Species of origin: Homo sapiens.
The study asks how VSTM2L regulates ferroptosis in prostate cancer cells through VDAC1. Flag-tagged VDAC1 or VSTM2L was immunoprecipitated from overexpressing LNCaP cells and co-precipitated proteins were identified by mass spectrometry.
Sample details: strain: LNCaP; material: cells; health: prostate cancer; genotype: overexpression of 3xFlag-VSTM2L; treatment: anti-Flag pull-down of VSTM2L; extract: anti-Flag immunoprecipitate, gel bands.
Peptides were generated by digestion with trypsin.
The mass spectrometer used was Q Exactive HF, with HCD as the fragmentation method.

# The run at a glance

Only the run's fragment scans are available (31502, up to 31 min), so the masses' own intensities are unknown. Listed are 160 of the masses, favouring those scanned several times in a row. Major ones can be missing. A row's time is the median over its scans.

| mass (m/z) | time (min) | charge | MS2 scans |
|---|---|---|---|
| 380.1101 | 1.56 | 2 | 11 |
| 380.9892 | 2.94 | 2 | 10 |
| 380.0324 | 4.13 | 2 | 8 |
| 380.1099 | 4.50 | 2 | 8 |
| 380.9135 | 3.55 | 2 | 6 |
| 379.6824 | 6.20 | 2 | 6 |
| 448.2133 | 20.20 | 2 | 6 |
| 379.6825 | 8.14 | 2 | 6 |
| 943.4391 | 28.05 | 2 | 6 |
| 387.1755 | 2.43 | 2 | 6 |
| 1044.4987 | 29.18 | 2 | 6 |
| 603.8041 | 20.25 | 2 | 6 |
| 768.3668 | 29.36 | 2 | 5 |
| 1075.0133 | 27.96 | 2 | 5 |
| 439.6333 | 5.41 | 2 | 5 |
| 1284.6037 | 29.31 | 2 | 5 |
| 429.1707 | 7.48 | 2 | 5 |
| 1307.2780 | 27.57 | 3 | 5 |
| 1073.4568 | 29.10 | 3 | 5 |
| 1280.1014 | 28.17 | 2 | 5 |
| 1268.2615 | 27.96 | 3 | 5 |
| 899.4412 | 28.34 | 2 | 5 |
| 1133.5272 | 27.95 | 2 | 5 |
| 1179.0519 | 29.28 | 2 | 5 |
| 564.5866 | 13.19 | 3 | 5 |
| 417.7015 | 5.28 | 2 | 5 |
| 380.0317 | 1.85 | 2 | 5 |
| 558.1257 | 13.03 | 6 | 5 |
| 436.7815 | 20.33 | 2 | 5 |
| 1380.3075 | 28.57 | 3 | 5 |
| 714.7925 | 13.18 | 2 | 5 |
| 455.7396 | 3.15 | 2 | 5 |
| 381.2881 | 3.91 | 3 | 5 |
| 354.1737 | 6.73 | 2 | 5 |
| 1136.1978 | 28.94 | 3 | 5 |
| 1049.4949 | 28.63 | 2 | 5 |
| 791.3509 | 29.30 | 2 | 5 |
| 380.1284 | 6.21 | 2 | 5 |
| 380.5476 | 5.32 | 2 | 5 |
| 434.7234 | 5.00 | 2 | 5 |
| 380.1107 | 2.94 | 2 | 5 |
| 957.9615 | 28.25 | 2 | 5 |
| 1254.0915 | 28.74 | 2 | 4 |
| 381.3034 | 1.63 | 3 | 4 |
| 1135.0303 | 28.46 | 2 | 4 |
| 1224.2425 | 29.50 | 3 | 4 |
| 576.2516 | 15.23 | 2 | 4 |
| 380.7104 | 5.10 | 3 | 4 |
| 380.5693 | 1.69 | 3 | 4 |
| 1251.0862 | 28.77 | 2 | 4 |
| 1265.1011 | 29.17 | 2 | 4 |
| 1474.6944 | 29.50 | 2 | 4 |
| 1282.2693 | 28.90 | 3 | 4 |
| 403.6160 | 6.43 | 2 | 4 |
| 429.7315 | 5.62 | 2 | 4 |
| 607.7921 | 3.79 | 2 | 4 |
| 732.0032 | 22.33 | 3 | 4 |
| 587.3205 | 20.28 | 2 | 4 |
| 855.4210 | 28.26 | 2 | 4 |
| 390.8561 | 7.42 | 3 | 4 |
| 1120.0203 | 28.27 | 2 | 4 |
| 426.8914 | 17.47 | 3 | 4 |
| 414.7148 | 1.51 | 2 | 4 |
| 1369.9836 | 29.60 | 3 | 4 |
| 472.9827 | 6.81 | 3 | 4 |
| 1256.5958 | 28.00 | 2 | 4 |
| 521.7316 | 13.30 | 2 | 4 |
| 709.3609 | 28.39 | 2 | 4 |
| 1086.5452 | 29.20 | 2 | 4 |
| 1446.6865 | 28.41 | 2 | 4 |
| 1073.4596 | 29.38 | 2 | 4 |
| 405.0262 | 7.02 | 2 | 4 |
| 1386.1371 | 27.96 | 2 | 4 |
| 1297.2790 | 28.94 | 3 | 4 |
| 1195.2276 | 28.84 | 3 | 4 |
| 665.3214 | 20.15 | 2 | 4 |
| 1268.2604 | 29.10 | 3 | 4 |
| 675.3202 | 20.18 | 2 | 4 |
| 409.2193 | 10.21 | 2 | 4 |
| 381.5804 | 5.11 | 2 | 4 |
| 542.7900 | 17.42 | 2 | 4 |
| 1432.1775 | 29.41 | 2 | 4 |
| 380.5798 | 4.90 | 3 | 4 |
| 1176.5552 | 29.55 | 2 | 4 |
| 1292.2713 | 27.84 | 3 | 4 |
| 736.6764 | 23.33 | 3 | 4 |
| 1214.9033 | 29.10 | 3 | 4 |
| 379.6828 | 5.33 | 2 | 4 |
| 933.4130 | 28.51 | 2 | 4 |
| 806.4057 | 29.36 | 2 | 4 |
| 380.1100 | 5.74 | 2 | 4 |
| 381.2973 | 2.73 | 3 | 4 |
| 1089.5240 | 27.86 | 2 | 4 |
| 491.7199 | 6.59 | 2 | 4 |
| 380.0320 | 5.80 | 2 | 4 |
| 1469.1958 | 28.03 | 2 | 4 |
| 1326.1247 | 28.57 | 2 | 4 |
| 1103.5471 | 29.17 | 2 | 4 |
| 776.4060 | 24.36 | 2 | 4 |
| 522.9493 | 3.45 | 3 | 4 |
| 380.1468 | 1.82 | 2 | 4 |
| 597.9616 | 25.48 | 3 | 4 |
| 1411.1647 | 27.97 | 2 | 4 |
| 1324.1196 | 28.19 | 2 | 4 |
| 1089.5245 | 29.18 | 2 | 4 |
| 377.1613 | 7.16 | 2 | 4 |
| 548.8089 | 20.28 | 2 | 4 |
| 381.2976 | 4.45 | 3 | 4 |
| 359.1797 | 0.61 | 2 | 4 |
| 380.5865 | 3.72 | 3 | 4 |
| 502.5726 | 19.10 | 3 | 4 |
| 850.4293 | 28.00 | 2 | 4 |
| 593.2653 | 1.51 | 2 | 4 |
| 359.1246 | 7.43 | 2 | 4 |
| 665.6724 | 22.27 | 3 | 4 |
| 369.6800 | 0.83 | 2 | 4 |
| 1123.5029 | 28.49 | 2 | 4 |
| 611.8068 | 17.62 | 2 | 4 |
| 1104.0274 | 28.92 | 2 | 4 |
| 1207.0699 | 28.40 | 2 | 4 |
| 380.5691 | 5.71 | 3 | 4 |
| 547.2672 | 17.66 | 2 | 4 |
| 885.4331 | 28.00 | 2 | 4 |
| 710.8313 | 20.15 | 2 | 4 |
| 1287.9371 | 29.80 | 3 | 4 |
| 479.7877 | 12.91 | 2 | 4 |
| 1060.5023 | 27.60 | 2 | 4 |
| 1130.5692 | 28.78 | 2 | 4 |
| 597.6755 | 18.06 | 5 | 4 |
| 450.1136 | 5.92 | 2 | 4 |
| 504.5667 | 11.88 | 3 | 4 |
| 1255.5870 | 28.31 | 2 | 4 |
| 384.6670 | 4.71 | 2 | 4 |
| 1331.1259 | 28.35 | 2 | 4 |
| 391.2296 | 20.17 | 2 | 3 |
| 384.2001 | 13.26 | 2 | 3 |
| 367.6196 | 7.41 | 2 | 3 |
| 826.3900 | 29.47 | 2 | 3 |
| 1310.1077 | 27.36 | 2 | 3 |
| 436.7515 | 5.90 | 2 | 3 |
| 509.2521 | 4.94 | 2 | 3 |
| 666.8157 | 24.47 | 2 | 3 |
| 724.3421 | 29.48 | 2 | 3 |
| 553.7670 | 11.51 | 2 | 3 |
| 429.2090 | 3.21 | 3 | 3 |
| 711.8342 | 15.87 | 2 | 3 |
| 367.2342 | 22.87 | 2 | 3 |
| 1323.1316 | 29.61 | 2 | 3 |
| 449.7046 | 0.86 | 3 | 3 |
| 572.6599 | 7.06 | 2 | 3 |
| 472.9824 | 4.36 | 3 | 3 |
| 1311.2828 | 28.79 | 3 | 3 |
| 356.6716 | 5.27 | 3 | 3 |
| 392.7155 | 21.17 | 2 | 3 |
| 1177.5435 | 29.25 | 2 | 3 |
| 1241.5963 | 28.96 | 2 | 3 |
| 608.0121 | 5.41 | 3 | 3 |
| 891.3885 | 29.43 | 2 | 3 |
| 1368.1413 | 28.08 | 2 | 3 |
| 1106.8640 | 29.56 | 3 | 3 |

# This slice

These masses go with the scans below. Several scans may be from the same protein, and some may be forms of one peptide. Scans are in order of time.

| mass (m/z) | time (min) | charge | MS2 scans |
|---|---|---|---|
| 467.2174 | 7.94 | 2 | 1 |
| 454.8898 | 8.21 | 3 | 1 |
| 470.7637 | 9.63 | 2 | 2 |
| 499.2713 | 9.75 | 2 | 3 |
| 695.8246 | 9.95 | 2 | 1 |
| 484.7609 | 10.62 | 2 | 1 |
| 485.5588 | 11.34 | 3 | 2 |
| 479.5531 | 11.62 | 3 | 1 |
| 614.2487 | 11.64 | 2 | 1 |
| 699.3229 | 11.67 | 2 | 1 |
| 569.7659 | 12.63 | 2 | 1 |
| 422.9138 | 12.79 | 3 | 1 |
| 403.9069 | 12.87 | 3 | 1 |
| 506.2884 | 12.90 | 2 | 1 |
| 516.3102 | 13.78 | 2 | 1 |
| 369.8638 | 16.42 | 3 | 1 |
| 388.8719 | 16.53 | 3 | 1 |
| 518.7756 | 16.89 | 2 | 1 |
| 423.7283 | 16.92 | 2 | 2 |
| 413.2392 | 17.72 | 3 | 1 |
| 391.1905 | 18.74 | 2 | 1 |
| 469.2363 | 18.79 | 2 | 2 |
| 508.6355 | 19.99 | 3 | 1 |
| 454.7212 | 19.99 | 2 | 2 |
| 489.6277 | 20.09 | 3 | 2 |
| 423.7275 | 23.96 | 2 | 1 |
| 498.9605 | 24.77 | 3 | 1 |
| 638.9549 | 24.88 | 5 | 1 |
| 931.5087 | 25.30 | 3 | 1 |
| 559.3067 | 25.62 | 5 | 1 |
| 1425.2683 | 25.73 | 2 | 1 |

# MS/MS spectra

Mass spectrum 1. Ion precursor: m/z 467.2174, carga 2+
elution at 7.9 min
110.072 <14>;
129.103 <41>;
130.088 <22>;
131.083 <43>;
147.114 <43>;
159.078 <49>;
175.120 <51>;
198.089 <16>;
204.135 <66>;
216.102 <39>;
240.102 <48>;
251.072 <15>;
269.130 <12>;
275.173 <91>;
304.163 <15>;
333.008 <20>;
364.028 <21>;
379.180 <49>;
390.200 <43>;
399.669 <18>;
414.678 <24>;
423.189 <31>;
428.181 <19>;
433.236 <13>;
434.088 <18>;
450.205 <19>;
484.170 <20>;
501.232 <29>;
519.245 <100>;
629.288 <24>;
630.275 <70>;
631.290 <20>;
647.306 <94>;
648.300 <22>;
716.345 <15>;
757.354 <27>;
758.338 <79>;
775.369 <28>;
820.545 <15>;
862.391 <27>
Assignment: ASQQEDAGK
ID confidence: 99%
Source protein: V-set and transmembrane domain-containing protein 2-like protein (VSTM2L, Q96N03)
Peak assignments:
y1 147.114
y2 204.135
y3 275.173
y4 390.200
y5 519.245
y6 647.306
y7 775.369
y8 862.391
b2 159.078
y1-H2O 129.103
y1-NH3 130.088
y5-H2O 501.232
y6-H2O 629.288
y6-NH3 630.275
y7-H2O 757.354
y7-NH3 758.338
y7-H2O^2+ 379.180
y8-NH3^2+ 423.189
b3-H2O 269.130
a2 131.083

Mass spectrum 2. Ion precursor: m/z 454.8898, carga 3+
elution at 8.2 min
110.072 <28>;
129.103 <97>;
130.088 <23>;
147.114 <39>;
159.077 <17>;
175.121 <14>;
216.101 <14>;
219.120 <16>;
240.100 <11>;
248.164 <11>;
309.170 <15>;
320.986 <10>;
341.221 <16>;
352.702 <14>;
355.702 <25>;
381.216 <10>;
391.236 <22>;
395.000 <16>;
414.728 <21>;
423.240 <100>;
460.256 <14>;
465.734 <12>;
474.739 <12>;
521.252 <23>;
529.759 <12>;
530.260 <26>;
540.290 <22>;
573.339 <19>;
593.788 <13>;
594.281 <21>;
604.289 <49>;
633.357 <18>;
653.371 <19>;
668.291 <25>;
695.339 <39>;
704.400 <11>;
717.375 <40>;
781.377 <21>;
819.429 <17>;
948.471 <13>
Compared with scan 1, the neutral mass is about 429.23 Da heavier. Shared peaks include scan 1's b2 and y1. Shifted by that mass: scan 1's y2 to 633.357 (y6 here), y3 to 704.400 (y7 here), y4 to 819.429 (y8 here), y5 to 948.471 (y9 here).
Assignment: ASQQEDAGKEATK
ID confidence: 99%
Source protein: V-set and transmembrane domain-containing protein 2-like protein (VSTM2L, Q96N03)
Peak assignments:
y1 147.114
y2 248.164
y6 633.357
y7 704.400
y7^2+ 352.702
y8 819.429
y9 948.471
y9^2+ 474.739
b2 159.077
y1-H2O 129.103
y1-NH3 130.088
y9-H2O^2+ 465.734
y10-H2O^2+ 529.759
y10-NH3^2+ 530.260
y11-H2O^2+ 593.788
y11-NH3^2+ 594.281

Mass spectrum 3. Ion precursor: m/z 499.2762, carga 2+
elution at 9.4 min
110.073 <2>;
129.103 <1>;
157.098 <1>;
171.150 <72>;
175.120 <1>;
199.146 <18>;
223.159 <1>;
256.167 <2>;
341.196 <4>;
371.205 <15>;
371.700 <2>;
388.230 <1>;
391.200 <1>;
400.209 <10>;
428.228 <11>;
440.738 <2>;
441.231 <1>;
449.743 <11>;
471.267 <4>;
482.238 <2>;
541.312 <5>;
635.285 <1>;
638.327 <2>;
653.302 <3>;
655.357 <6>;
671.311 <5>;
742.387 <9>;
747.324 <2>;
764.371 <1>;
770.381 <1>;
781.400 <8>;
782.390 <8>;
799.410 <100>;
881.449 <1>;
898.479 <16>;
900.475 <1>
Assignment: VVGSNISH[Carbamidomethyl]K
ID confidence: 75%
Source protein: V-set and transmembrane domain-containing protein 2-like protein (VSTM2L, Q96N03), if the peptide is right
Peak assignments:
y2 341.196
y3 428.228
y4 541.312
y5 655.357
y6 742.387
y6^2+ 371.700
y7 799.410
y7^2+ 400.209
y8 898.479
y8^2+ 449.743
b2 199.146
b3 256.167
y1-H2O 129.103
y5-NH3 638.327
y7-H2O 781.400
y7-NH3 782.390
y7-H2O^2+ 391.200
y8-NH3 881.449
y8-H2O^2+ 440.738
y8-NH3^2+ 441.231
a2 171.150
int VG 157.098
Imm-H 110.073

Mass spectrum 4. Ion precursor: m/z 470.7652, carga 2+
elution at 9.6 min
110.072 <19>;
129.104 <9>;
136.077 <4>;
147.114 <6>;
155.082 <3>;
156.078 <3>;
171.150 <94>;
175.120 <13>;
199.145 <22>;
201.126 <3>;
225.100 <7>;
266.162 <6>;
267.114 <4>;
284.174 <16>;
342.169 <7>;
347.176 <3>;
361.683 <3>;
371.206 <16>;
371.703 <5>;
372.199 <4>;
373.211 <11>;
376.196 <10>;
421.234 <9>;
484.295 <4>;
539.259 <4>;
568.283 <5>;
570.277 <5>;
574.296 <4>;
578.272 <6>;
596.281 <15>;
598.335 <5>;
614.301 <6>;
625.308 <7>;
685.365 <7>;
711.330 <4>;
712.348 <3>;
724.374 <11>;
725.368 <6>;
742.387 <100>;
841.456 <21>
Assignment: VVGSNISHK
ID confidence: 99%
Source protein: V-set and transmembrane domain-containing protein 2-like protein (VSTM2L, Q96N03)
Peak assignments:
y1 147.114
y2 284.174
y3 371.206
y4 484.295
y5 598.335
y6 685.365
y7 742.387
y7^2+ 371.703
y8 841.456
y8^2+ 421.234
b2 199.145
y1-H2O 129.104
y2-H2O 266.162
y7-H2O 724.374
y7-NH3 725.368
a2 171.150
int IS 201.126
int SH 225.100
Imm-H 110.072

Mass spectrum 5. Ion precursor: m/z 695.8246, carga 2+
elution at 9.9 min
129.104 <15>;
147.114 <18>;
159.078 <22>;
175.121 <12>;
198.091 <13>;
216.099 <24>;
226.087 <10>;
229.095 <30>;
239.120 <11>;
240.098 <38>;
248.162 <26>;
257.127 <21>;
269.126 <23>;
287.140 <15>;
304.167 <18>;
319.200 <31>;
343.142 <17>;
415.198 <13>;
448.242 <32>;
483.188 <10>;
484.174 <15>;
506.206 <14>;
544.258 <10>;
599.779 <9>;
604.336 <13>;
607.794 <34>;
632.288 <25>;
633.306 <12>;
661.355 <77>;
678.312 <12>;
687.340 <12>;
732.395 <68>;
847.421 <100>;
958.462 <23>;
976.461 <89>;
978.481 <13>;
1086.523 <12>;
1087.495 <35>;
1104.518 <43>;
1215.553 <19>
Against scan 2, this peptide measures about 27.99 Da heavier. Shared peaks include scan 2's b2, y1 and y2. Shifted by that mass: that scan's y6 to 661.355, y7 to 732.395, y8 to 847.421, y9 to 976.461.
Assignment: ASQQEDAGK[Formyl]EATK
ID confidence: 90%
Source protein: V-set and transmembrane domain-containing protein 2-like protein (VSTM2L, Q96N03)
Peak assignments:
y1 147.114
y2 248.162
y3 319.200
y4 448.242
y5 604.336
y6 661.355
y7 732.395
y8 847.421
y9 976.461
y10 1104.518
b2 159.078
b3 287.140
b4 415.198
y1-H2O 129.104
y9-H2O 958.462
y10-H2O 1086.523
y10-NH3 1087.495
y10-NH3^2+ 544.258
y11-NH3 1215.553
y11-H2O^2+ 607.794
b3-H2O 269.126
int SQ 216.099
int QQ 257.127

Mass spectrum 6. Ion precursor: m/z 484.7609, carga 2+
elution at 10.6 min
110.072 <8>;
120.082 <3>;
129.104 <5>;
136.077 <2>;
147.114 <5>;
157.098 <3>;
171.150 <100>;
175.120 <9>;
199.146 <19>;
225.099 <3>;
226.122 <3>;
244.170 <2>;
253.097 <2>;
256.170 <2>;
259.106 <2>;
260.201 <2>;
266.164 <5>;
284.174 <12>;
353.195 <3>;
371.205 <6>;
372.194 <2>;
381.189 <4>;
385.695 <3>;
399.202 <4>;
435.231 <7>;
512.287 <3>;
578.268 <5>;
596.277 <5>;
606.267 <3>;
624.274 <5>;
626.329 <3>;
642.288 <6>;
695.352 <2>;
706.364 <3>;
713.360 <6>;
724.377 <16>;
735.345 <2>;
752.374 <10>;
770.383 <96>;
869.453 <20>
Compared with scan 4, this peptide measures about 27.99 Da heavier. Recurring here: that scan's b2, y1 and y2. Moved by the same mass: that scan's y3 to 399.202, y4 to 512.287, y5 to 626.329, y6 to 713.360, y7 to 770.383.
Assignment: VVGSNIS[Formyl]HK
ID confidence: 85%
Source protein: V-set and transmembrane domain-containing protein 2-like protein (VSTM2L, Q96N03)
Peak assignments:
y1 147.114
y2 284.174
y3 399.202
y4 512.287
y5 626.329
y6 713.360
y7 770.383
y7^2+ 385.695
y8 869.453
y8^2+ 435.231
b2 199.146
b3 256.170
y1-H2O 129.104
y2-H2O 266.164
y3-H2O 381.189
y6-H2O 695.352
y7-H2O 752.374
a2 171.150
int VG 157.098
int S[Formyl]H-CO 225.099
int S[Formyl]H 253.097
int GSN 259.106
Imm-H 110.072

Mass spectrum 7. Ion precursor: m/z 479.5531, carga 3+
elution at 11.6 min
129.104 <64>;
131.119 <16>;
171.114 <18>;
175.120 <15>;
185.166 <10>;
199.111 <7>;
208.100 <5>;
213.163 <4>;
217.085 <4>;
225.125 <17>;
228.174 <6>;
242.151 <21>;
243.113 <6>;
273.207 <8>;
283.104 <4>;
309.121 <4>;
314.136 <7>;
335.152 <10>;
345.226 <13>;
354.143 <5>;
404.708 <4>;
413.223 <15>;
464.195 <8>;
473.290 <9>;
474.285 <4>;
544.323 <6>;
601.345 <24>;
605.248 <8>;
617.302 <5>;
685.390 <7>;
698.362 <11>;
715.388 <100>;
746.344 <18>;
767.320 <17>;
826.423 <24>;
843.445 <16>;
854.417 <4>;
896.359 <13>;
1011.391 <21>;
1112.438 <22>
Assignment: VKPTDEGT[Dehydrated]YEC[Carbamidomethyl]R
ID confidence: 80%
Source protein: V-set and transmembrane domain-containing protein 2-like protein (VSTM2L, Q96N03), if the peptide is right
Peak assignments:
y1 175.120
y2 335.152
y3 464.195
y4^2+ 314.136
y6 767.320
y7 896.359
y8 1011.391
y9 1112.438
y10^2+ 605.248
b2 228.174

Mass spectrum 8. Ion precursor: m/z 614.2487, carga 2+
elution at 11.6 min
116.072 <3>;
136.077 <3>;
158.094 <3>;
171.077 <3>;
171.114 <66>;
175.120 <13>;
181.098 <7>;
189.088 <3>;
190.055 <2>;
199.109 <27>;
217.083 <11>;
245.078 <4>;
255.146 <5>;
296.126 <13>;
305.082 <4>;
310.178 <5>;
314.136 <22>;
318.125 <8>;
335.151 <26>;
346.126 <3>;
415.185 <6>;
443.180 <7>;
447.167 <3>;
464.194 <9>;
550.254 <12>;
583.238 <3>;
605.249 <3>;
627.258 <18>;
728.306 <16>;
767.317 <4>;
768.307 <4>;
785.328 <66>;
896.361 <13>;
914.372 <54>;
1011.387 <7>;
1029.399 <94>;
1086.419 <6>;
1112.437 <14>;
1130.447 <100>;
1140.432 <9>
Assignment: PTDEGTYEC[Carbamidomethyl]R
ID confidence: 99%
Source protein: V-set and transmembrane domain-containing protein 2-like protein (VSTM2L, Q96N03)
Peak assignments:
y1 175.120
y2 335.151
y3 464.194
y4 627.258
y5 728.306
y6 785.328
y7 914.372
y8 1029.399
y9 1130.447
b2 199.109
b3 314.136
b4 443.180
y1-NH3 158.094
y2-NH3 318.125
y3-NH3 447.167
y6-H2O 767.317
y6-NH3 768.307
y7-H2O 896.361
y8-H2O 1011.387
y9-H2O 1112.437
b2-H2O 181.098
b3-H2O 296.126
b6-H2O 583.238
a2 171.114
a4 415.185
precursor-H2O^2+ 605.249
int TD-CO 189.088
int TD 217.083
int DE 245.078
int TDE 346.126
Imm-Y 136.077

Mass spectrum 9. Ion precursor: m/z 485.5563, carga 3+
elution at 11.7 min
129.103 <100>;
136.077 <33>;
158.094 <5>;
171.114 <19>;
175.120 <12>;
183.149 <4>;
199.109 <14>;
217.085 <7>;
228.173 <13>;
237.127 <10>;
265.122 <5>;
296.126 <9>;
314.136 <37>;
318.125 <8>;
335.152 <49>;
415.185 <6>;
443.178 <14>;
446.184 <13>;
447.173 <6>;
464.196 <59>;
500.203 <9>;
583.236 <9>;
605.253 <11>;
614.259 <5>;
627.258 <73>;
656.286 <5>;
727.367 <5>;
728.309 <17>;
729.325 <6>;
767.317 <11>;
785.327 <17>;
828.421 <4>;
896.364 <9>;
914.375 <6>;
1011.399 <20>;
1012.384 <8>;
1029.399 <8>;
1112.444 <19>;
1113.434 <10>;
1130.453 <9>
Compared with scan 8, this peptide measures about 227.16 Da heavier. Recurring here: scan 8's y2, y3, y4, y5, y6, y7, y8 and y9.
Assignment: VKPTDEGTYEC[Carbamidomethyl]R
ID confidence: 98%
Source protein: V-set and transmembrane domain-containing protein 2-like protein (VSTM2L, Q96N03)
Peak assignments:
y1 175.120
y2 335.152
y3 464.196
y4 627.258
y4^2+ 314.136
y5 728.309
y6 785.327
y7 914.375
y8 1029.399
y9 1130.453
y10^2+ 614.259
b2 228.173
b7 727.367
b8 828.421
y1-NH3 158.094
y2-NH3 318.125
y3-H2O 446.184
y3-NH3 447.173
y6-H2O 767.317
y7-H2O 896.364
y8-H2O 1011.399
y8-NH3 1012.384
y9-H2O 1112.444
y9-NH3 1113.434
y10-H2O^2+ 605.253
int PT-CO 171.114
int PT 199.109
int TD 217.085
int TY-CO 237.127
int TY 265.122
int PTDE 443.178
int PTDEG 500.203
Imm-Y 136.077

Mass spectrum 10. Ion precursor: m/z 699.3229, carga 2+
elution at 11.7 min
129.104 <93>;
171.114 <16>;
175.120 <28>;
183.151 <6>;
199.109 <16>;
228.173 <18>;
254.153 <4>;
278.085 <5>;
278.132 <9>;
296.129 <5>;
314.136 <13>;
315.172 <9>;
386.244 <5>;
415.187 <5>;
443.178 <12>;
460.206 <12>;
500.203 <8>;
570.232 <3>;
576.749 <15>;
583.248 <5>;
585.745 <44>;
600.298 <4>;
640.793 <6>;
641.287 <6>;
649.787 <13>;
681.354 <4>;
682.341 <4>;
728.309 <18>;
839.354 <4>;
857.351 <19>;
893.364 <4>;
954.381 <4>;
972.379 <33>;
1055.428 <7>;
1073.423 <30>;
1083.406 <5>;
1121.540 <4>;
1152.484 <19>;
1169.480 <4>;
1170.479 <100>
Compared with scan 9, the neutral mass is about 57.02 Da lighter. The peaks in common include that scan's b2 and y1. Shifted by that mass: that scan's y2 to 278.132, y4 to 570.232, y6 to 728.309, y7 to 857.351, y8 to 972.379.
Assignment: VKPTDEGTYECR
ID confidence: 99%
Source protein: V-set and transmembrane domain-containing protein 2-like protein (VSTM2L, Q96N03)
Peak assignments:
y1 175.120
y2 278.132
y4 570.232
y6 728.309
y7 857.351
y8 972.379
y9 1073.423
y10 1170.479
y10^2+ 585.745
y11^2+ 649.787
b2 228.173
y9-H2O 1055.428
y11-H2O^2+ 640.793
int PT-CO 171.114
int PT 199.109
int PTD-H2O 296.129
int PTD 314.136
int PTDE 443.178
int PTDEG 500.203

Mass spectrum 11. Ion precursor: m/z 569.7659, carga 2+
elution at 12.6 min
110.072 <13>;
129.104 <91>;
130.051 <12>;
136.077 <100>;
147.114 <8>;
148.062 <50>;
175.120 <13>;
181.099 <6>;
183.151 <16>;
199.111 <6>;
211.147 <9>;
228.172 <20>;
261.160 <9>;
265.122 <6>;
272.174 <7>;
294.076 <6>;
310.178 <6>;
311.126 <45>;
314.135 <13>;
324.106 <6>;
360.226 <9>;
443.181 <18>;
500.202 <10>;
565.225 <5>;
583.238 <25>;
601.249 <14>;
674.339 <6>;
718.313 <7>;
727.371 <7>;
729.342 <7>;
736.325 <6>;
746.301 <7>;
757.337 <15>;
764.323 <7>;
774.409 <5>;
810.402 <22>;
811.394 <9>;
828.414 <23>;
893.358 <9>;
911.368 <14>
Compared with scan 10, the neutral mass is about 259.11 Da lighter. Shared peaks include scan 10's b2. Shifted by that mass: that scan's y4 to 311.126 (y2 here), y10 to 911.368 (y8 here).
Assignment: VKPTDEGTYE
ID confidence: 80%
Source protein: V-set and transmembrane domain-containing protein 2-like protein (VSTM2L, Q96N03), if the peptide is right
Peak assignments:
y1 148.062
y2 311.126
y8 911.368
b2 228.172
b7 727.371
b8 828.414
y1-H2O 130.051
y8-H2O 893.358
b2-NH3 211.147
b8-H2O 810.402
b8-NH3 811.394
int PT-H2O 181.099
int PT 199.111
int TY 265.122
int PTD 314.135
int PTDE 443.181
int PTDEG 500.202
int PTDEGT 601.249
Imm-Y 136.077

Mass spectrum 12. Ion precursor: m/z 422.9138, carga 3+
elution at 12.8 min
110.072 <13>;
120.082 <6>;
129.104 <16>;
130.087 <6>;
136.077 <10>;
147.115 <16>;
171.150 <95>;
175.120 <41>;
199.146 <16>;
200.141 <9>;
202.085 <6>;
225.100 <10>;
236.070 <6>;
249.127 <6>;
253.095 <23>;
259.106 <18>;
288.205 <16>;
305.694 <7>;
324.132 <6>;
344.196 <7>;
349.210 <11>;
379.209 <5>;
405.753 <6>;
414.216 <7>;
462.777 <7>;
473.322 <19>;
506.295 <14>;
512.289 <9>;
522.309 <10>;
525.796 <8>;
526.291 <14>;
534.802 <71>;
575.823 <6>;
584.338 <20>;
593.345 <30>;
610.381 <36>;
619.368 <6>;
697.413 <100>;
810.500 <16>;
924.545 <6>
Against scan 4, the neutral mass is about 326.20 Da heavier. Shared peaks include that scan's b2. Shifted by that mass: scan 4's y1 to 473.322 (y3 here), y2 to 610.381 (y4 here), y3 to 697.413 (y5 here), y4 to 810.500 (y6 here), y5 to 924.545 (y7 here).
Assignment: VVGSNISHK[Carbamidomethyl]LR
ID confidence: 85%
Lower-ranked matches: VVGSNISH[Carbamidomethyl]KLR (5%)
The fragments leave the site open.
Source protein: V-set and transmembrane domain-containing protein 2-like protein (VSTM2L, Q96N03)
Peak assignments (best match):
y1 175.120
y2 288.205
y3 473.322
y4 610.381
y4^2+ 305.694
y5 697.413
y5^2+ 349.210
y6 810.500
y6^2+ 405.753
y7 924.545
y7^2+ 462.777
y8^2+ 506.295
y9^2+ 534.802
y10^2+ 584.338
b2 199.146
y9-H2O^2+ 525.796
y9-NH3^2+ 526.291
y10-NH3^2+ 575.823
a2 171.150
int SN 202.085
int SH 225.100
int GSN 259.106
Imm-H 110.072

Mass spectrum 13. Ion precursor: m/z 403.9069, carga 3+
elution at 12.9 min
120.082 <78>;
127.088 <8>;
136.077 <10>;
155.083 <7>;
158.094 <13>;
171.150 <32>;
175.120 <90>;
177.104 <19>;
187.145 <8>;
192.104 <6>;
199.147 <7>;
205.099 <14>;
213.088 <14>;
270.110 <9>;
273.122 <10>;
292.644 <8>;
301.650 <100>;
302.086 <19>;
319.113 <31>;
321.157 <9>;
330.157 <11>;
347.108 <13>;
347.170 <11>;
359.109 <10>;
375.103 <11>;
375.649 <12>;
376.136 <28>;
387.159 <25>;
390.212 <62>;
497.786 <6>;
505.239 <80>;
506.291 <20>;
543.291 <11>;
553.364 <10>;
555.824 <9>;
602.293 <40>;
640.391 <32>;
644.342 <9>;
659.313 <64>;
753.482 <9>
Against scan 12, the neutral mass is about 57.02 Da lighter. Shared peaks include scan 12's b2 and y1. Moved by the same mass, divided by the ion's charge: that scan's y4 to 553.364, y5 to 640.391, y6 to 753.482, y9^2+ to 506.291, y10^2+ to 555.824.
Assignment: VVGSNISHKLR
ID confidence: 99%
Source protein: V-set and transmembrane domain-containing protein 2-like protein (VSTM2L, Q96N03)
Peak assignments:
y1 175.120
y4 553.364
y5 640.391
y6 753.482
y9^2+ 506.291
y10^2+ 555.824
b2 199.147
y1-NH3 158.094
y9-NH3^2+ 497.786
a2 171.150

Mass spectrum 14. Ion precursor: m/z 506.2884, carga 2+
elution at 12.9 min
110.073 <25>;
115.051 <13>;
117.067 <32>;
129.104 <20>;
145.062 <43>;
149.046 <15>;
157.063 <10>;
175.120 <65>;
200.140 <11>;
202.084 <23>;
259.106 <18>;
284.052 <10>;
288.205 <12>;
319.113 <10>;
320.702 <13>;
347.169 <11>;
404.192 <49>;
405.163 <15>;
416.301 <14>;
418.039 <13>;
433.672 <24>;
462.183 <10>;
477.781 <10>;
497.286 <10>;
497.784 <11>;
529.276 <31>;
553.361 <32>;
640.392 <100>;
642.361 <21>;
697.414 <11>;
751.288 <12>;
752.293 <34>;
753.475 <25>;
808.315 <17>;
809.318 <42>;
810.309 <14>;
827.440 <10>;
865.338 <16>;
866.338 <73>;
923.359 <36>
Against scan 13, this peptide measures about 198.14 Da lighter. Recurring here: that scan's y1, y4, y5 and y6.
Assignment: GSNISHKLR
ID confidence: 99%
Source protein: V-set and transmembrane domain-containing protein 2-like protein (VSTM2L, Q96N03)
Peak assignments:
y1 175.120
y2 288.205
y3 416.301
y4 553.361
y5 640.392
y5^2+ 320.702
y6 753.475
y8^2+ 477.781
b2 145.062
b3 259.106
a2 117.067
precursor-H2O^2+ 497.286
precursor-NH3^2+ 497.784
int SN 202.084
Imm-H 110.073

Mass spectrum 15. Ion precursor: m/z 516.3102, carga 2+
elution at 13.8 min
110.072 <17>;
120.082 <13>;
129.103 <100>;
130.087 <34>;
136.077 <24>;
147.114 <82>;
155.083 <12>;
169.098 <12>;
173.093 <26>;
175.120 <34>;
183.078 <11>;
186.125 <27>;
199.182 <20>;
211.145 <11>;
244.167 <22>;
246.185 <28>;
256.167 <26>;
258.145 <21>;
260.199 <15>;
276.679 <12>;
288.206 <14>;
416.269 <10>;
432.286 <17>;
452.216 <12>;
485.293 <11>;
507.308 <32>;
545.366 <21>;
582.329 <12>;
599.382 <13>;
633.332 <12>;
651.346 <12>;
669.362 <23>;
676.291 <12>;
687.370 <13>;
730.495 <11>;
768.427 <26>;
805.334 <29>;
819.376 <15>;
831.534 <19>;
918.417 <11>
Assignment: EATK[Carbamidomethyl]ISVVK
ID confidence: 90%
Source protein: V-set and transmembrane domain-containing protein 2-like protein (VSTM2L, Q96N03)
Peak assignments:
y1 147.114
y2 246.185
y4 432.286
y5 545.366
y6 730.495
y7 831.534
y7^2+ 416.269
b6 687.370
y1-H2O 129.103
y1-NH3 130.087
b2-H2O 183.078
b5-H2O 582.329
b6-H2O 669.362
b7-H2O 768.427
a2 173.093
precursor-H2O^2+ 507.308

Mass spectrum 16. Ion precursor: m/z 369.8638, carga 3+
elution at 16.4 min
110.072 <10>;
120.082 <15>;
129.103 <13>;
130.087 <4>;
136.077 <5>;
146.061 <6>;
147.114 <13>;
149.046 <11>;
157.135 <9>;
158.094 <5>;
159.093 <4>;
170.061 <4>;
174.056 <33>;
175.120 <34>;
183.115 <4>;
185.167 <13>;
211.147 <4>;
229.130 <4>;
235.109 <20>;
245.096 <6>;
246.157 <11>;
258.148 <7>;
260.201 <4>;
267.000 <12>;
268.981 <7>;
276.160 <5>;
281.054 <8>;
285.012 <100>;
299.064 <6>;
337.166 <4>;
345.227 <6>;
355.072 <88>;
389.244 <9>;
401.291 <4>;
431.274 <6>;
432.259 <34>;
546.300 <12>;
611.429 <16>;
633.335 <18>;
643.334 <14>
Assignment: VIDFSDGKAR
ID confidence: 99%
Source protein: V-set and transmembrane domain-containing protein 2-like protein (VSTM2L, Q96N03)
Peak assignments:
y1 175.120
y2 246.157
y4 431.274
y5 546.300
y6 633.335
y1-NH3 158.094
y2-NH3 229.130
a2 185.167
Imm-F 120.082

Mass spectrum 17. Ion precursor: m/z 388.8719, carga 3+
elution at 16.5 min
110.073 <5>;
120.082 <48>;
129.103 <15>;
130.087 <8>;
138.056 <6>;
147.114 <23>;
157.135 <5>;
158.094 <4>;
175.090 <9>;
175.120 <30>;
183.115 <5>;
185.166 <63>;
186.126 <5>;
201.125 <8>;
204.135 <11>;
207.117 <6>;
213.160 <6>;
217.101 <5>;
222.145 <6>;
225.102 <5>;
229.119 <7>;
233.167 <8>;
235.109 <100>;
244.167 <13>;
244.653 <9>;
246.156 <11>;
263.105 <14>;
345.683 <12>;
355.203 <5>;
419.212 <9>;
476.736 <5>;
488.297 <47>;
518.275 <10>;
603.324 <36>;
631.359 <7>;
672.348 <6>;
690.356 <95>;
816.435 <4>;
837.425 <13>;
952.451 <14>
Relative to scan 16, this peptide measures about 57.02 Da heavier. Shared peaks include that scan's y1 and y2. Moved by the same mass: that scan's y4 to 488.297, y5 to 603.324, y6 to 690.356.
Assignment: VIDFSDGK[Carbamidomethyl]AR
ID confidence: 75%
Source protein: V-set and transmembrane domain-containing protein 2-like protein (VSTM2L, Q96N03), if the peptide is right
Peak assignments:
y1 175.120
y2 246.156
y4 488.297
y4^2+ 244.653
y5 603.324
y6 690.356
y6^2+ 345.683
y7 837.425
y7^2+ 419.212
y8 952.451
y8^2+ 476.736
b2 213.160
y1-NH3 158.094
y6-H2O 672.348
a2 185.166
int ID-CO 201.125
int ID 229.119
int FS 235.109
int DF 263.105
Imm-F 120.082

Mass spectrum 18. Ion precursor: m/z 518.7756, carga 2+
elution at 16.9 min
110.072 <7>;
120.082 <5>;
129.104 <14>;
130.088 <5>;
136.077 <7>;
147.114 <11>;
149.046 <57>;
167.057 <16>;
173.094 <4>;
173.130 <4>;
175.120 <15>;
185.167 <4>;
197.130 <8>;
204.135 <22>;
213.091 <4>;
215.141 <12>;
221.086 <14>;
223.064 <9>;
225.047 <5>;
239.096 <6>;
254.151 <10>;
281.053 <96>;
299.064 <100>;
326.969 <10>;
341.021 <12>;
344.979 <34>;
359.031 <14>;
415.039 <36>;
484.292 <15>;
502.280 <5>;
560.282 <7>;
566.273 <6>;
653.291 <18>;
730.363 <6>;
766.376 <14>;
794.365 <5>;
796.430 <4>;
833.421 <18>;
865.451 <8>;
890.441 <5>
Assignment: RVIDFSDGK
ID confidence: 65%
Source protein: V-set and transmembrane domain-containing protein 2-like protein (VSTM2L, Q96N03), if the peptide is right
Peak assignments:
y1 147.114
y2 204.135
b4 484.292
b7 833.421
b8 890.441
y1-H2O 129.104
y1-NH3 130.088
Imm-F 120.082

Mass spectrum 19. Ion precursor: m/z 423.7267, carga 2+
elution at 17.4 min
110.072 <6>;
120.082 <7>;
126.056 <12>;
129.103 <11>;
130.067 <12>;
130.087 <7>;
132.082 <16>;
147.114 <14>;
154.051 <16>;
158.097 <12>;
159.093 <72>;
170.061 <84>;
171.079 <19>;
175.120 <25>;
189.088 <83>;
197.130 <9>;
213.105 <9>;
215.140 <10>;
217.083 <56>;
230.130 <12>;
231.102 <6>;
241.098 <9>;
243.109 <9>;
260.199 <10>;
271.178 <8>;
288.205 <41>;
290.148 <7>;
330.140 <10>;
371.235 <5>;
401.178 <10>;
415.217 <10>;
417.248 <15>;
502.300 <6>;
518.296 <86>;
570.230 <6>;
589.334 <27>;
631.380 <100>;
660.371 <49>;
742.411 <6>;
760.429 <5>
Assignment: WASNQLK
ID confidence: 99%
Source protein: V-set and transmembrane domain-containing protein 2-like protein (VSTM2L, Q96N03)
Peak assignments:
y1 147.114
y2 260.199
y4 502.300
y5 589.334
y6 660.371
y1-H2O 129.103
y1-NH3 130.087
y3-NH3 371.235
b5-NH3 570.230
a2 230.130
precursor-NH3^2+ 415.217
int SNQ 330.140
int ASNQ 401.178
Imm-W 159.093

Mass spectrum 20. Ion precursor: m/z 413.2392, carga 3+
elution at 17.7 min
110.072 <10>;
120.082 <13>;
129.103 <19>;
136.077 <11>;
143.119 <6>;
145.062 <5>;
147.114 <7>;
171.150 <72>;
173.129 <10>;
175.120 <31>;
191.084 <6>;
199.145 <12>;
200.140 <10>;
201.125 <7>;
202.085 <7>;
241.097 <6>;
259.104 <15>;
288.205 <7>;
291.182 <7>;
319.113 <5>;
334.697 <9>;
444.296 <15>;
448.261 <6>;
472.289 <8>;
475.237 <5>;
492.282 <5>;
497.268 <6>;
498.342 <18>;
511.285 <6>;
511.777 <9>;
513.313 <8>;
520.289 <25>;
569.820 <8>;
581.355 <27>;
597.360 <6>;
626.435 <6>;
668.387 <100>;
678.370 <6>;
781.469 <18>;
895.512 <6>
Relative to scan 13, this peptide measures about 28.00 Da heavier. The peaks in common include scan 13's b2 and y1. Shifted by that mass, divided by the ion's charge: scan 13's y4 to 581.355, y5 to 668.387, y6 to 781.469, y9^2+ to 520.289, y10^2+ to 569.820.
Assignment: VVGSNISHK[Formyl]LR
ID confidence: 90%
Source protein: V-set and transmembrane domain-containing protein 2-like protein (VSTM2L, Q96N03)
Peak assignments:
y1 175.120
y2 288.205
y3 444.296
y4 581.355
y4^2+ 291.182
y5 668.387
y5^2+ 334.697
y6 781.469
y7 895.512
y7^2+ 448.261
y9^2+ 520.289
y10^2+ 569.820
b2 199.145
y9-H2O^2+ 511.285
y9-NH3^2+ 511.777
a2 171.150
int GS 145.062
int IS-CO 173.129
int IS 201.125
int SN 202.085
int GSN-H2O 241.097
int GSN 259.104
Imm-H 110.072

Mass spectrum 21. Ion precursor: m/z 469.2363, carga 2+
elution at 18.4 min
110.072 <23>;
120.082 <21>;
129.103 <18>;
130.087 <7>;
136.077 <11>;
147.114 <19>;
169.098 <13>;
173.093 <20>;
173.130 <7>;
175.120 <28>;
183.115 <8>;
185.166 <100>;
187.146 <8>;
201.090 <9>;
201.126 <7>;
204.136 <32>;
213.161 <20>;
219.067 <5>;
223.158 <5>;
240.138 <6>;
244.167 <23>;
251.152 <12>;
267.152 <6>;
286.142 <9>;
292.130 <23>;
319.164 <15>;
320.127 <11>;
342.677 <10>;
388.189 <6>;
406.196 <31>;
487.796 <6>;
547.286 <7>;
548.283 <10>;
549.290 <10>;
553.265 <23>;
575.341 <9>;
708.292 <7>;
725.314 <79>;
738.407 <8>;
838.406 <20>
Assignment: VID[Carbamidomethyl]FSDGK
ID confidence: 75%
Source protein: V-set and transmembrane domain-containing protein 2-like protein (VSTM2L, Q96N03), if the peptide is right
Peak assignments:
y1 147.114
y2 204.136
y3 319.164
y4 406.196
y5 553.265
y6 725.314
y7 838.406
b2 213.161
y1-H2O 129.103
y1-NH3 130.087
y4-H2O 388.189
y6-NH3 708.292
a2 185.166
int ID[Carbamidomethyl] 286.142
int D[Carbamidomethyl]F-CO 292.130
int D[Carbamidomethyl]F 320.127
Imm-F 120.082

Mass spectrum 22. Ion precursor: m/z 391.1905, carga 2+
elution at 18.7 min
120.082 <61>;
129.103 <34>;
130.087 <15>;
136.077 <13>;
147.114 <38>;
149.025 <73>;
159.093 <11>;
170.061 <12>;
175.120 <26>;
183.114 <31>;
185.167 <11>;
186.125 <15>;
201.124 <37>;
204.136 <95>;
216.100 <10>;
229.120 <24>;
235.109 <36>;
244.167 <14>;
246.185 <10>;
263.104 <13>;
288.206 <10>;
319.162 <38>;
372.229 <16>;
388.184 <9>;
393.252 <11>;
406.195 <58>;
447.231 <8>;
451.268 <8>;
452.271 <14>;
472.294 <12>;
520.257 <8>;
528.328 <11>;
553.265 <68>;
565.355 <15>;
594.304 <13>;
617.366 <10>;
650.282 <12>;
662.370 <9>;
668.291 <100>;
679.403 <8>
Assignment: IDFSDGK
ID confidence: 99%
Source protein: V-set and transmembrane domain-containing protein 2-like protein (VSTM2L, Q96N03)
Peak assignments:
y1 147.114
y2 204.136
y3 319.162
y4 406.195
y5 553.265
y6 668.291
b2 229.120
y1-H2O 129.103
y1-NH3 130.087
y2-H2O 186.125
y4-H2O 388.184
y6-H2O 650.282
a2 201.124
int FS 235.109
int DF 263.104
Imm-F 120.082

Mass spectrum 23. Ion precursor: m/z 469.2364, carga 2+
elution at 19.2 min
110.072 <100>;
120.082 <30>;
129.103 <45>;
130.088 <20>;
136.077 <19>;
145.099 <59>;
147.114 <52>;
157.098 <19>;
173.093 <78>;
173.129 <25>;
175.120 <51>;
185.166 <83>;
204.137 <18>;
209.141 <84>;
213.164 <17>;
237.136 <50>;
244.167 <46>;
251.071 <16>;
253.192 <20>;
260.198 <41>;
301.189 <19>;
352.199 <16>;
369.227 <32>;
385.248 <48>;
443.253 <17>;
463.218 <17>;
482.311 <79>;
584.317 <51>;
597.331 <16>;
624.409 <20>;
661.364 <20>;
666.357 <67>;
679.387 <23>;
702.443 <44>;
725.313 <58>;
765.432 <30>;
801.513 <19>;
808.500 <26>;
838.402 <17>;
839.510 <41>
Assignment: VIDFSD[Carbamidomethyl]GK
ID confidence: 70%
Source protein: V-set and transmembrane domain-containing protein 2-like protein (VSTM2L, Q96N03), if the peptide is right
Peak assignments:
y1 147.114
y2 204.137
y4 463.218
y6 725.313
y7 838.402
b2 213.164
y1-H2O 129.103
y1-NH3 130.088
a2 185.166
Imm-F 120.082

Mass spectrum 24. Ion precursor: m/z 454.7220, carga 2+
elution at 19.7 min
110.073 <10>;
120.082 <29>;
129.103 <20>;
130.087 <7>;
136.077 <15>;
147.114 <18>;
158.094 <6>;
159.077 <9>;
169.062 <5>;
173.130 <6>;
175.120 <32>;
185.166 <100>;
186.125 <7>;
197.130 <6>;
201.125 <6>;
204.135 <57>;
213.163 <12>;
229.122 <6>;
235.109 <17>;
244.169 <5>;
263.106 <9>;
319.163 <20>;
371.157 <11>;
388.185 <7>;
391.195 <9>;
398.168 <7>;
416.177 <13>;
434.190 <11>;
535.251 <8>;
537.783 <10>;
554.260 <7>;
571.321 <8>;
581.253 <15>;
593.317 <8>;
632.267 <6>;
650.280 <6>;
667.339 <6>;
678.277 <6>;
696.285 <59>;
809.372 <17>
Compared with scan 22, this peptide measures about 127.06 Da heavier. Recurring here: that scan's y1, y2 and y3.
Assignment: VIDFS[Formyl]DGK
ID confidence: 90%
Source protein: V-set and transmembrane domain-containing protein 2-like protein (VSTM2L, Q96N03)
Peak assignments:
y1 147.114
y2 204.135
y3 319.163
y4 434.190
y5 581.253
y6 696.285
y7 809.372
b2 213.163
y1-H2O 129.103
y1-NH3 130.087
y2-H2O 186.125
y4-H2O 416.177
y6-H2O 678.277
a2 185.166
int DF-CO 235.109
int DF 263.106
Imm-F 120.082

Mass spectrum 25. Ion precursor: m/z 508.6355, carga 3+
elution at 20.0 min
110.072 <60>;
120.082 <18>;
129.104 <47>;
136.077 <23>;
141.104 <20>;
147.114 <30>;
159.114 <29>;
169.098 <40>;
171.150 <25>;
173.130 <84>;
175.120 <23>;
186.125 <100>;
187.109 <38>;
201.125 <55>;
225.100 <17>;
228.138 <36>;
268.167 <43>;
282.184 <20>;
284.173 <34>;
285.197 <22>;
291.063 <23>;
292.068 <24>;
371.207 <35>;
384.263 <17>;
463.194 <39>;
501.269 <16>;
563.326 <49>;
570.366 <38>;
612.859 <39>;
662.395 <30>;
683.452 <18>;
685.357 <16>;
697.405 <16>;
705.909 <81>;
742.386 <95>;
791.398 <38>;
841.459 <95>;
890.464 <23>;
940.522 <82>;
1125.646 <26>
Compared with scan 4, the neutral mass is about 583.37 Da heavier. The peaks in common include that scan's y1, y2, y3, y6, y7 and y8.
Assignment: ISVVK[Carbamidomethyl]VVGSNISHK
ID confidence: 90%
Source protein: V-set and transmembrane domain-containing protein 2-like protein (VSTM2L, Q96N03)
Peak assignments:
y1 147.114
y2 284.173
y3 371.207
y6 685.357
y7 742.386
y8 841.459
y9 940.522
y10 1125.646
y10^2+ 563.326
y11^2+ 612.859
y12^2+ 662.395
y13^2+ 705.909
b2 201.125
b6 683.452
y1-H2O 129.104
y13-NH3^2+ 697.405
b3-H2O 282.184
a2 173.130
int SV-CO 159.114
int SV-H2O 169.098
int SV 187.109
int SH 225.100
int VK[Carbamidomethyl] 285.197
int VVK[Carbamidomethyl] 384.263
Imm-H 110.072

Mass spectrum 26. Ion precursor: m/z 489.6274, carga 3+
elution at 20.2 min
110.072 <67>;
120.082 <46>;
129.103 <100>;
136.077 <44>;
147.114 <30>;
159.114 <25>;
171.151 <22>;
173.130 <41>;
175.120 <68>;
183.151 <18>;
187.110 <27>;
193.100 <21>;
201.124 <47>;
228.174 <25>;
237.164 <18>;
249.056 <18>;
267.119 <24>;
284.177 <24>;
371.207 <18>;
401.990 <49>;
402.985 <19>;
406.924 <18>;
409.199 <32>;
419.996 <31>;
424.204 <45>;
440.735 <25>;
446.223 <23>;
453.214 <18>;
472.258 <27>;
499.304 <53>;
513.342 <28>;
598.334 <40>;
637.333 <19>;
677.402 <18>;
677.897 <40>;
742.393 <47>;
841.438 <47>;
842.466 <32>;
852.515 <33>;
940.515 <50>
Relative to scan 25, this peptide measures about 57.02 Da lighter. Recurring here: scan 25's b2, y1, y2, y3, y7 and y9. Moved by the same mass, divided by the ion's charge: that scan's y13^2+ to 677.402.
Assignment: ISVVKVVGSNISHK
ID confidence: 99%
Source protein: V-set and transmembrane domain-containing protein 2-like protein (VSTM2L, Q96N03)
Peak assignments:
y1 147.114
y2 284.177
y3 371.207
y5 598.334
y7 742.393
y9 940.515
y13^2+ 677.402
b2 201.124
y1-H2O 129.103
b9-NH3 852.515
a2 173.130
Imm-H 110.072

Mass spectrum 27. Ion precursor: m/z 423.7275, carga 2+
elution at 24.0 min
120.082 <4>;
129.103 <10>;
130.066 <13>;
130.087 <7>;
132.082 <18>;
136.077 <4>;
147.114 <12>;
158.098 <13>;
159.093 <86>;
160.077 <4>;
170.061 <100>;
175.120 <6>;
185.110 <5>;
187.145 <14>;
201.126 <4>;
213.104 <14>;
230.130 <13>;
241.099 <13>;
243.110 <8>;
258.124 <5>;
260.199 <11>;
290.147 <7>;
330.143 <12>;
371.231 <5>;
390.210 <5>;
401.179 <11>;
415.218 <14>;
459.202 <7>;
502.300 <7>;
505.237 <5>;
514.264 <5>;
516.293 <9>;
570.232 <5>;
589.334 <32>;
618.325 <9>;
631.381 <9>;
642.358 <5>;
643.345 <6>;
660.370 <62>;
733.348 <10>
Same precursor as scan 19, but 7 min later. The peaks in common include scan 19's y1, y2, y4, y5 and y6.
Assignment: WASNQLK
ID confidence: 99%
Source protein: V-set and transmembrane domain-containing protein 2-like protein (VSTM2L, Q96N03)
Peak assignments:
y1 147.114
y2 260.199
y4 502.300
y5 589.334
y6 660.370
b2 258.124
b4 459.202
y1-H2O 129.103
y1-NH3 130.087
y3-NH3 371.231
y6-H2O 642.358
y6-NH3 643.345
b5-NH3 570.232
a2 230.130
precursor-NH3^2+ 415.218
int NQ 243.110
int SNQ 330.143
int ASNQ 401.179
Imm-W 159.093

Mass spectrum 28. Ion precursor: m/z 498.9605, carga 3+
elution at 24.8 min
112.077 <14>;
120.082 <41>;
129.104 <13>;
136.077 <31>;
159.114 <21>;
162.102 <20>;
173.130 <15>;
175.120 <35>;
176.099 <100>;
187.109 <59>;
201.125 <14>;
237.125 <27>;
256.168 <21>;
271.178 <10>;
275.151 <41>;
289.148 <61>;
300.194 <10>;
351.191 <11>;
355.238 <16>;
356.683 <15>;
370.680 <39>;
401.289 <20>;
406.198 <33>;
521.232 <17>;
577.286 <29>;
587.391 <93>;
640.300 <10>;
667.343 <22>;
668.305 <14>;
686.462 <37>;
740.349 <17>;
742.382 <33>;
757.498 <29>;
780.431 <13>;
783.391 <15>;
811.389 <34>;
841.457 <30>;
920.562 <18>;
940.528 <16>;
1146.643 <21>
Assignment: ISVVK[Formyl]VVGSNISHK
ID confidence: 35%
Source protein: V-set and transmembrane domain-containing protein 2-like protein (VSTM2L, Q96N03), if the peptide is right
Peak assignments:
y7 742.382
y8 841.457
y9 940.528
b2 201.125
b3 300.194
y1-H2O 129.104
a2 173.130

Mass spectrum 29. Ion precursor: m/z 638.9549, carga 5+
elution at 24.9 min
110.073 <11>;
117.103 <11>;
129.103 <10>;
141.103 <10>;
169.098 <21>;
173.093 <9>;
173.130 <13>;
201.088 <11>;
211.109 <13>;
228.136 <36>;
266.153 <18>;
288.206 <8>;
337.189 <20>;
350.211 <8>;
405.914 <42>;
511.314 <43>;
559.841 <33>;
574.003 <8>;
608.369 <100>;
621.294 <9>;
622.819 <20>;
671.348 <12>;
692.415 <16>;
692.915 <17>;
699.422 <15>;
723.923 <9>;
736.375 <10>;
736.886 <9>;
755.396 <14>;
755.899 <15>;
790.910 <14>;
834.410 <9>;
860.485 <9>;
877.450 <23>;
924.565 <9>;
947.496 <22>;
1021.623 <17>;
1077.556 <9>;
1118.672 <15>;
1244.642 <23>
Assignment: VQPGENSVLHLPEAPPAAPAPPPPKPGKELR
ID confidence: 90%
Source protein: V-set and transmembrane domain-containing protein 2-like protein (VSTM2L, Q96N03)
Peak assignments:
y2 288.206
y6 699.422
y6^2+ 350.211
y8 924.565
y9 1021.623
y9^2+ 511.314
y10 1118.672
y10^2+ 559.841
y11^2+ 608.369
y11^3+ 405.914
y13^2+ 692.415
y17^3+ 574.003
b2 228.136
b14^2+ 736.375
b2-NH3 211.109
int AP-CO 141.103
int AP 169.098
int EA-CO 173.093
int EA 201.088
int APP 266.153
int APPA 337.189
Imm-H 110.073
y13^2+ isotope 692.915

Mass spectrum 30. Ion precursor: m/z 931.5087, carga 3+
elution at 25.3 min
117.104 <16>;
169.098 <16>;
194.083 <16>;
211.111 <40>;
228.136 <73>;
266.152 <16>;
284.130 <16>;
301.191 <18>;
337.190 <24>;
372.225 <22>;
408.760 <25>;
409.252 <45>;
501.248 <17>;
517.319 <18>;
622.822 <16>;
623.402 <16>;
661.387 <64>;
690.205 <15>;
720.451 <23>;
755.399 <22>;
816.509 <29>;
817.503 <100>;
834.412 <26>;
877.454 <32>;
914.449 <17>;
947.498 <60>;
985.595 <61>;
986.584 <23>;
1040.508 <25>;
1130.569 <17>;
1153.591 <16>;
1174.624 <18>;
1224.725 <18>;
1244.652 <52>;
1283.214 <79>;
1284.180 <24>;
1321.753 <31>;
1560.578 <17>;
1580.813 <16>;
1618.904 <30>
Against scan 29, the neutral mass is about 398.23 Da lighter. Shared peaks include scan 29's b2. Shifted by that mass, divided by the ion's charge: scan 29's y6 to 301.191 (y3 here), y9 to 623.402 (y6 here), y10 to 720.451 (y7 here), y11^2+ to 409.252 (y8^2+ here).
Assignment: VQPGENSVLHLPEAPPAAPAPPPPKPGK
ID confidence: 90%
Source protein: V-set and transmembrane domain-containing protein 2-like protein (VSTM2L, Q96N03)
Peak assignments:
y3 301.191
y6 623.402
y7 720.451
y8 817.503
y8^2+ 409.252
y10 985.595
y13 1224.725
y14 1321.753
y14^2+ 661.387
y17 1618.904
y26^2+ 1283.214
b2 228.136
b11 1174.624
b2-NH3 211.111
int AP 169.098
int APP 266.152
int APPA 337.190
int PPPPK 517.319

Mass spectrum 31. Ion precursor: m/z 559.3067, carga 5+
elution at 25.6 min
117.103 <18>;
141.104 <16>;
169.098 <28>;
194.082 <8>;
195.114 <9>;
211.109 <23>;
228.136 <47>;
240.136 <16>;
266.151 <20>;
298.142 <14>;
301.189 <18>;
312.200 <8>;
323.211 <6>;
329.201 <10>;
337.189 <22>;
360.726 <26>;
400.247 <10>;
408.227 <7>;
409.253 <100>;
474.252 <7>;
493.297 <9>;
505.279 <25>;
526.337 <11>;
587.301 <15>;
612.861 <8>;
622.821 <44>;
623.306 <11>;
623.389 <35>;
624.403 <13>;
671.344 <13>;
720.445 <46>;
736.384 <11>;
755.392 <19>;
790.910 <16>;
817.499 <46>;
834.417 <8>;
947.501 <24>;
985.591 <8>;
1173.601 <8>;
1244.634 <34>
Same neutral mass as scan 30, at another charge and at about the same time. Recurring here: scan 30's b2, y3, y6, y7, y8, y8^2+ and y10.
Assignment: VQPGENSVLHLPEAPPAAPAPPPPKPGK
ID confidence: 90%
Source protein: V-set and transmembrane domain-containing protein 2-like protein (VSTM2L, Q96N03)
Peak assignments:
y3 301.189
y5 526.337
y6 623.389
y6^2+ 312.200
y7 720.445
y7^2+ 360.726
y8 817.499
y8^2+ 409.253
y10 985.591
y10^2+ 493.297
y10^3+ 329.201
y13^2+ 612.861
b2 228.136
b14^2+ 736.384
b2-NH3 211.109
int AP-CO 141.104
int AP 169.098
int PP 195.114
int PAA 240.136
int APP 266.151
int PEA 298.142
int PPK 323.211
int APPA 337.189
int PAAPA 408.227
int PPAAPA 505.279

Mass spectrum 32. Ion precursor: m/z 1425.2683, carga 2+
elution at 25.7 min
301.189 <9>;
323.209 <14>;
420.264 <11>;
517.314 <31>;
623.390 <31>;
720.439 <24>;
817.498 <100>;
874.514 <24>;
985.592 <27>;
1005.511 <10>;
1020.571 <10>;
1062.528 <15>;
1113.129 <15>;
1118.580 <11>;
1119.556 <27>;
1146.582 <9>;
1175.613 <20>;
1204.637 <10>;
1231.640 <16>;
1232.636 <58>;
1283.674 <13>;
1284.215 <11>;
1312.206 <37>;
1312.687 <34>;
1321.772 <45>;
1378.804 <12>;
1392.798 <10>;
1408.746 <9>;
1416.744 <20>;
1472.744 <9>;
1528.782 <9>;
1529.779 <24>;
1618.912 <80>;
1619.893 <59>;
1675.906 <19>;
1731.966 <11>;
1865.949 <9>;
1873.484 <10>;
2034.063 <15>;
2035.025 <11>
Assignment: VQPGENSVLH[Carbamidomethyl]LPEAPPAAPAPPPPKPGK
ID confidence: 30%
Lower-ranked matches: VQPGE[Carbamidomethyl]NSVLHLPEAPPAAPAPPPPKPGK (5%)
The fragments leave the site open.
Source protein: V-set and transmembrane domain-containing protein 2-like protein (VSTM2L, Q96N03), if the peptide is right
Peak assignments (best match):
y3 301.189
y6 623.390
y7 720.439
y8 817.498
y10 985.592
y14 1321.772
y15 1392.798
y17 1618.912
y18 1731.966
y22^2+ 1113.129
b10 1118.580
b11 1231.640
b14 1528.782
precursor-NH3^2+ 1416.744
int PPK 323.209
int PPPK 420.264
int PPPPK 517.314

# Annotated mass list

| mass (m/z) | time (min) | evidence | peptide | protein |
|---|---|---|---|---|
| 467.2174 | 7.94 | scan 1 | ASQQEDAGK | VSTM2L |
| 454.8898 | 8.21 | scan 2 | ASQQEDAGKEATK | VSTM2L |
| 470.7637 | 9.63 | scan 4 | VVGSNISHK | VSTM2L |
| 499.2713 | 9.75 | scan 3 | VVGSNISH[Carbamidomethyl]K (uncertain) | VSTM2L, if the peptide is right |
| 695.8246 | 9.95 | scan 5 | ASQQEDAGK[Formyl]EATK | VSTM2L |
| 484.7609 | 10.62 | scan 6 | VVGSNIS[Formyl]HK | VSTM2L |
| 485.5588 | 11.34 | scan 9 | VKPTDEGTYEC[Carbamidomethyl]R | VSTM2L |
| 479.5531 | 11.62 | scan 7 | VKPTDEGT[Dehydrated]YEC[Carbamidomethyl]R (uncertain) | VSTM2L, if the peptide is right |
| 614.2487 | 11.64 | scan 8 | PTDEGTYEC[Carbamidomethyl]R | VSTM2L |
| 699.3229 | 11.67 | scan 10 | VKPTDEGTYECR | VSTM2L |
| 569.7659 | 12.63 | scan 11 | VKPTDEGTYE (uncertain) | VSTM2L, if the peptide is right |
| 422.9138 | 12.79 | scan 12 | VVGSNISHK[Carbamidomethyl]LR (site uncertain) | VSTM2L |
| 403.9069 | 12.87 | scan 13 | VVGSNISHKLR | VSTM2L |
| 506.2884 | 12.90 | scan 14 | GSNISHKLR | VSTM2L |
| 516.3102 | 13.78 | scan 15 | EATK[Carbamidomethyl]ISVVK | VSTM2L |
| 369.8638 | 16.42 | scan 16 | VIDFSDGKAR | VSTM2L |
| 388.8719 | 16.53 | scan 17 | VIDFSDGK[Carbamidomethyl]AR (uncertain) | VSTM2L, if the peptide is right |
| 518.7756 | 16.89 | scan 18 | RVIDFSDGK (uncertain) | VSTM2L, if the peptide is right |
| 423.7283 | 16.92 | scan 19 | WASNQLK | VSTM2L |
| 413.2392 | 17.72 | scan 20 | VVGSNISHK[Formyl]LR | VSTM2L |
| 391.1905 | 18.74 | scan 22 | IDFSDGK | VSTM2L |
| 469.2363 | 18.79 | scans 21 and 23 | VID[Carbamidomethyl]FSDGK (uncertain) | VSTM2L, if the peptide is right |
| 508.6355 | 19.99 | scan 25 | ISVVK[Carbamidomethyl]VVGSNISHK | VSTM2L |
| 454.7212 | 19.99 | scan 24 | VIDFS[Formyl]DGK | VSTM2L |
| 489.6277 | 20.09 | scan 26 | ISVVKVVGSNISHK | VSTM2L |
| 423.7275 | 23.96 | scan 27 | WASNQLK | VSTM2L |
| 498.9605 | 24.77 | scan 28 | ISVVK[Formyl]VVGSNISHK (only a guess) | VSTM2L, if the peptide is right |
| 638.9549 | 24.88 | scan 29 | VQPGENSVLHLPEAPPAAPAPPPPKPGKELR | VSTM2L |
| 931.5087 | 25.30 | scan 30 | VQPGENSVLHLPEAPPAAPAPPPPKPGK | VSTM2L |
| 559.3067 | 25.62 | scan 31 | VQPGENSVLHLPEAPPAAPAPPPPKPGK | VSTM2L |
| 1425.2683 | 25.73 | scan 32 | VQPGENSVLH[Carbamidomethyl]LPEAPPAAPAPPPPKPGK (only a guess) | VSTM2L, if the peptide is right |

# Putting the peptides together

- Scans 1, 2, 4, 5, 6, 8, 9, 10, 12, 13, 14, 15, 16, 19, 20, 22, 24, 25, 26, 27, 29, 30 and 31: 15 peptides of V-set and transmembrane domain-containing protein 2-like protein (VSTM2L, Q96N03). These scans cover residues 93-128, 132-153 and 163-193 of its 204 residues. Scans 3, 7, 11, 17, 18, 21, 23, 28 and 32 may belong here too.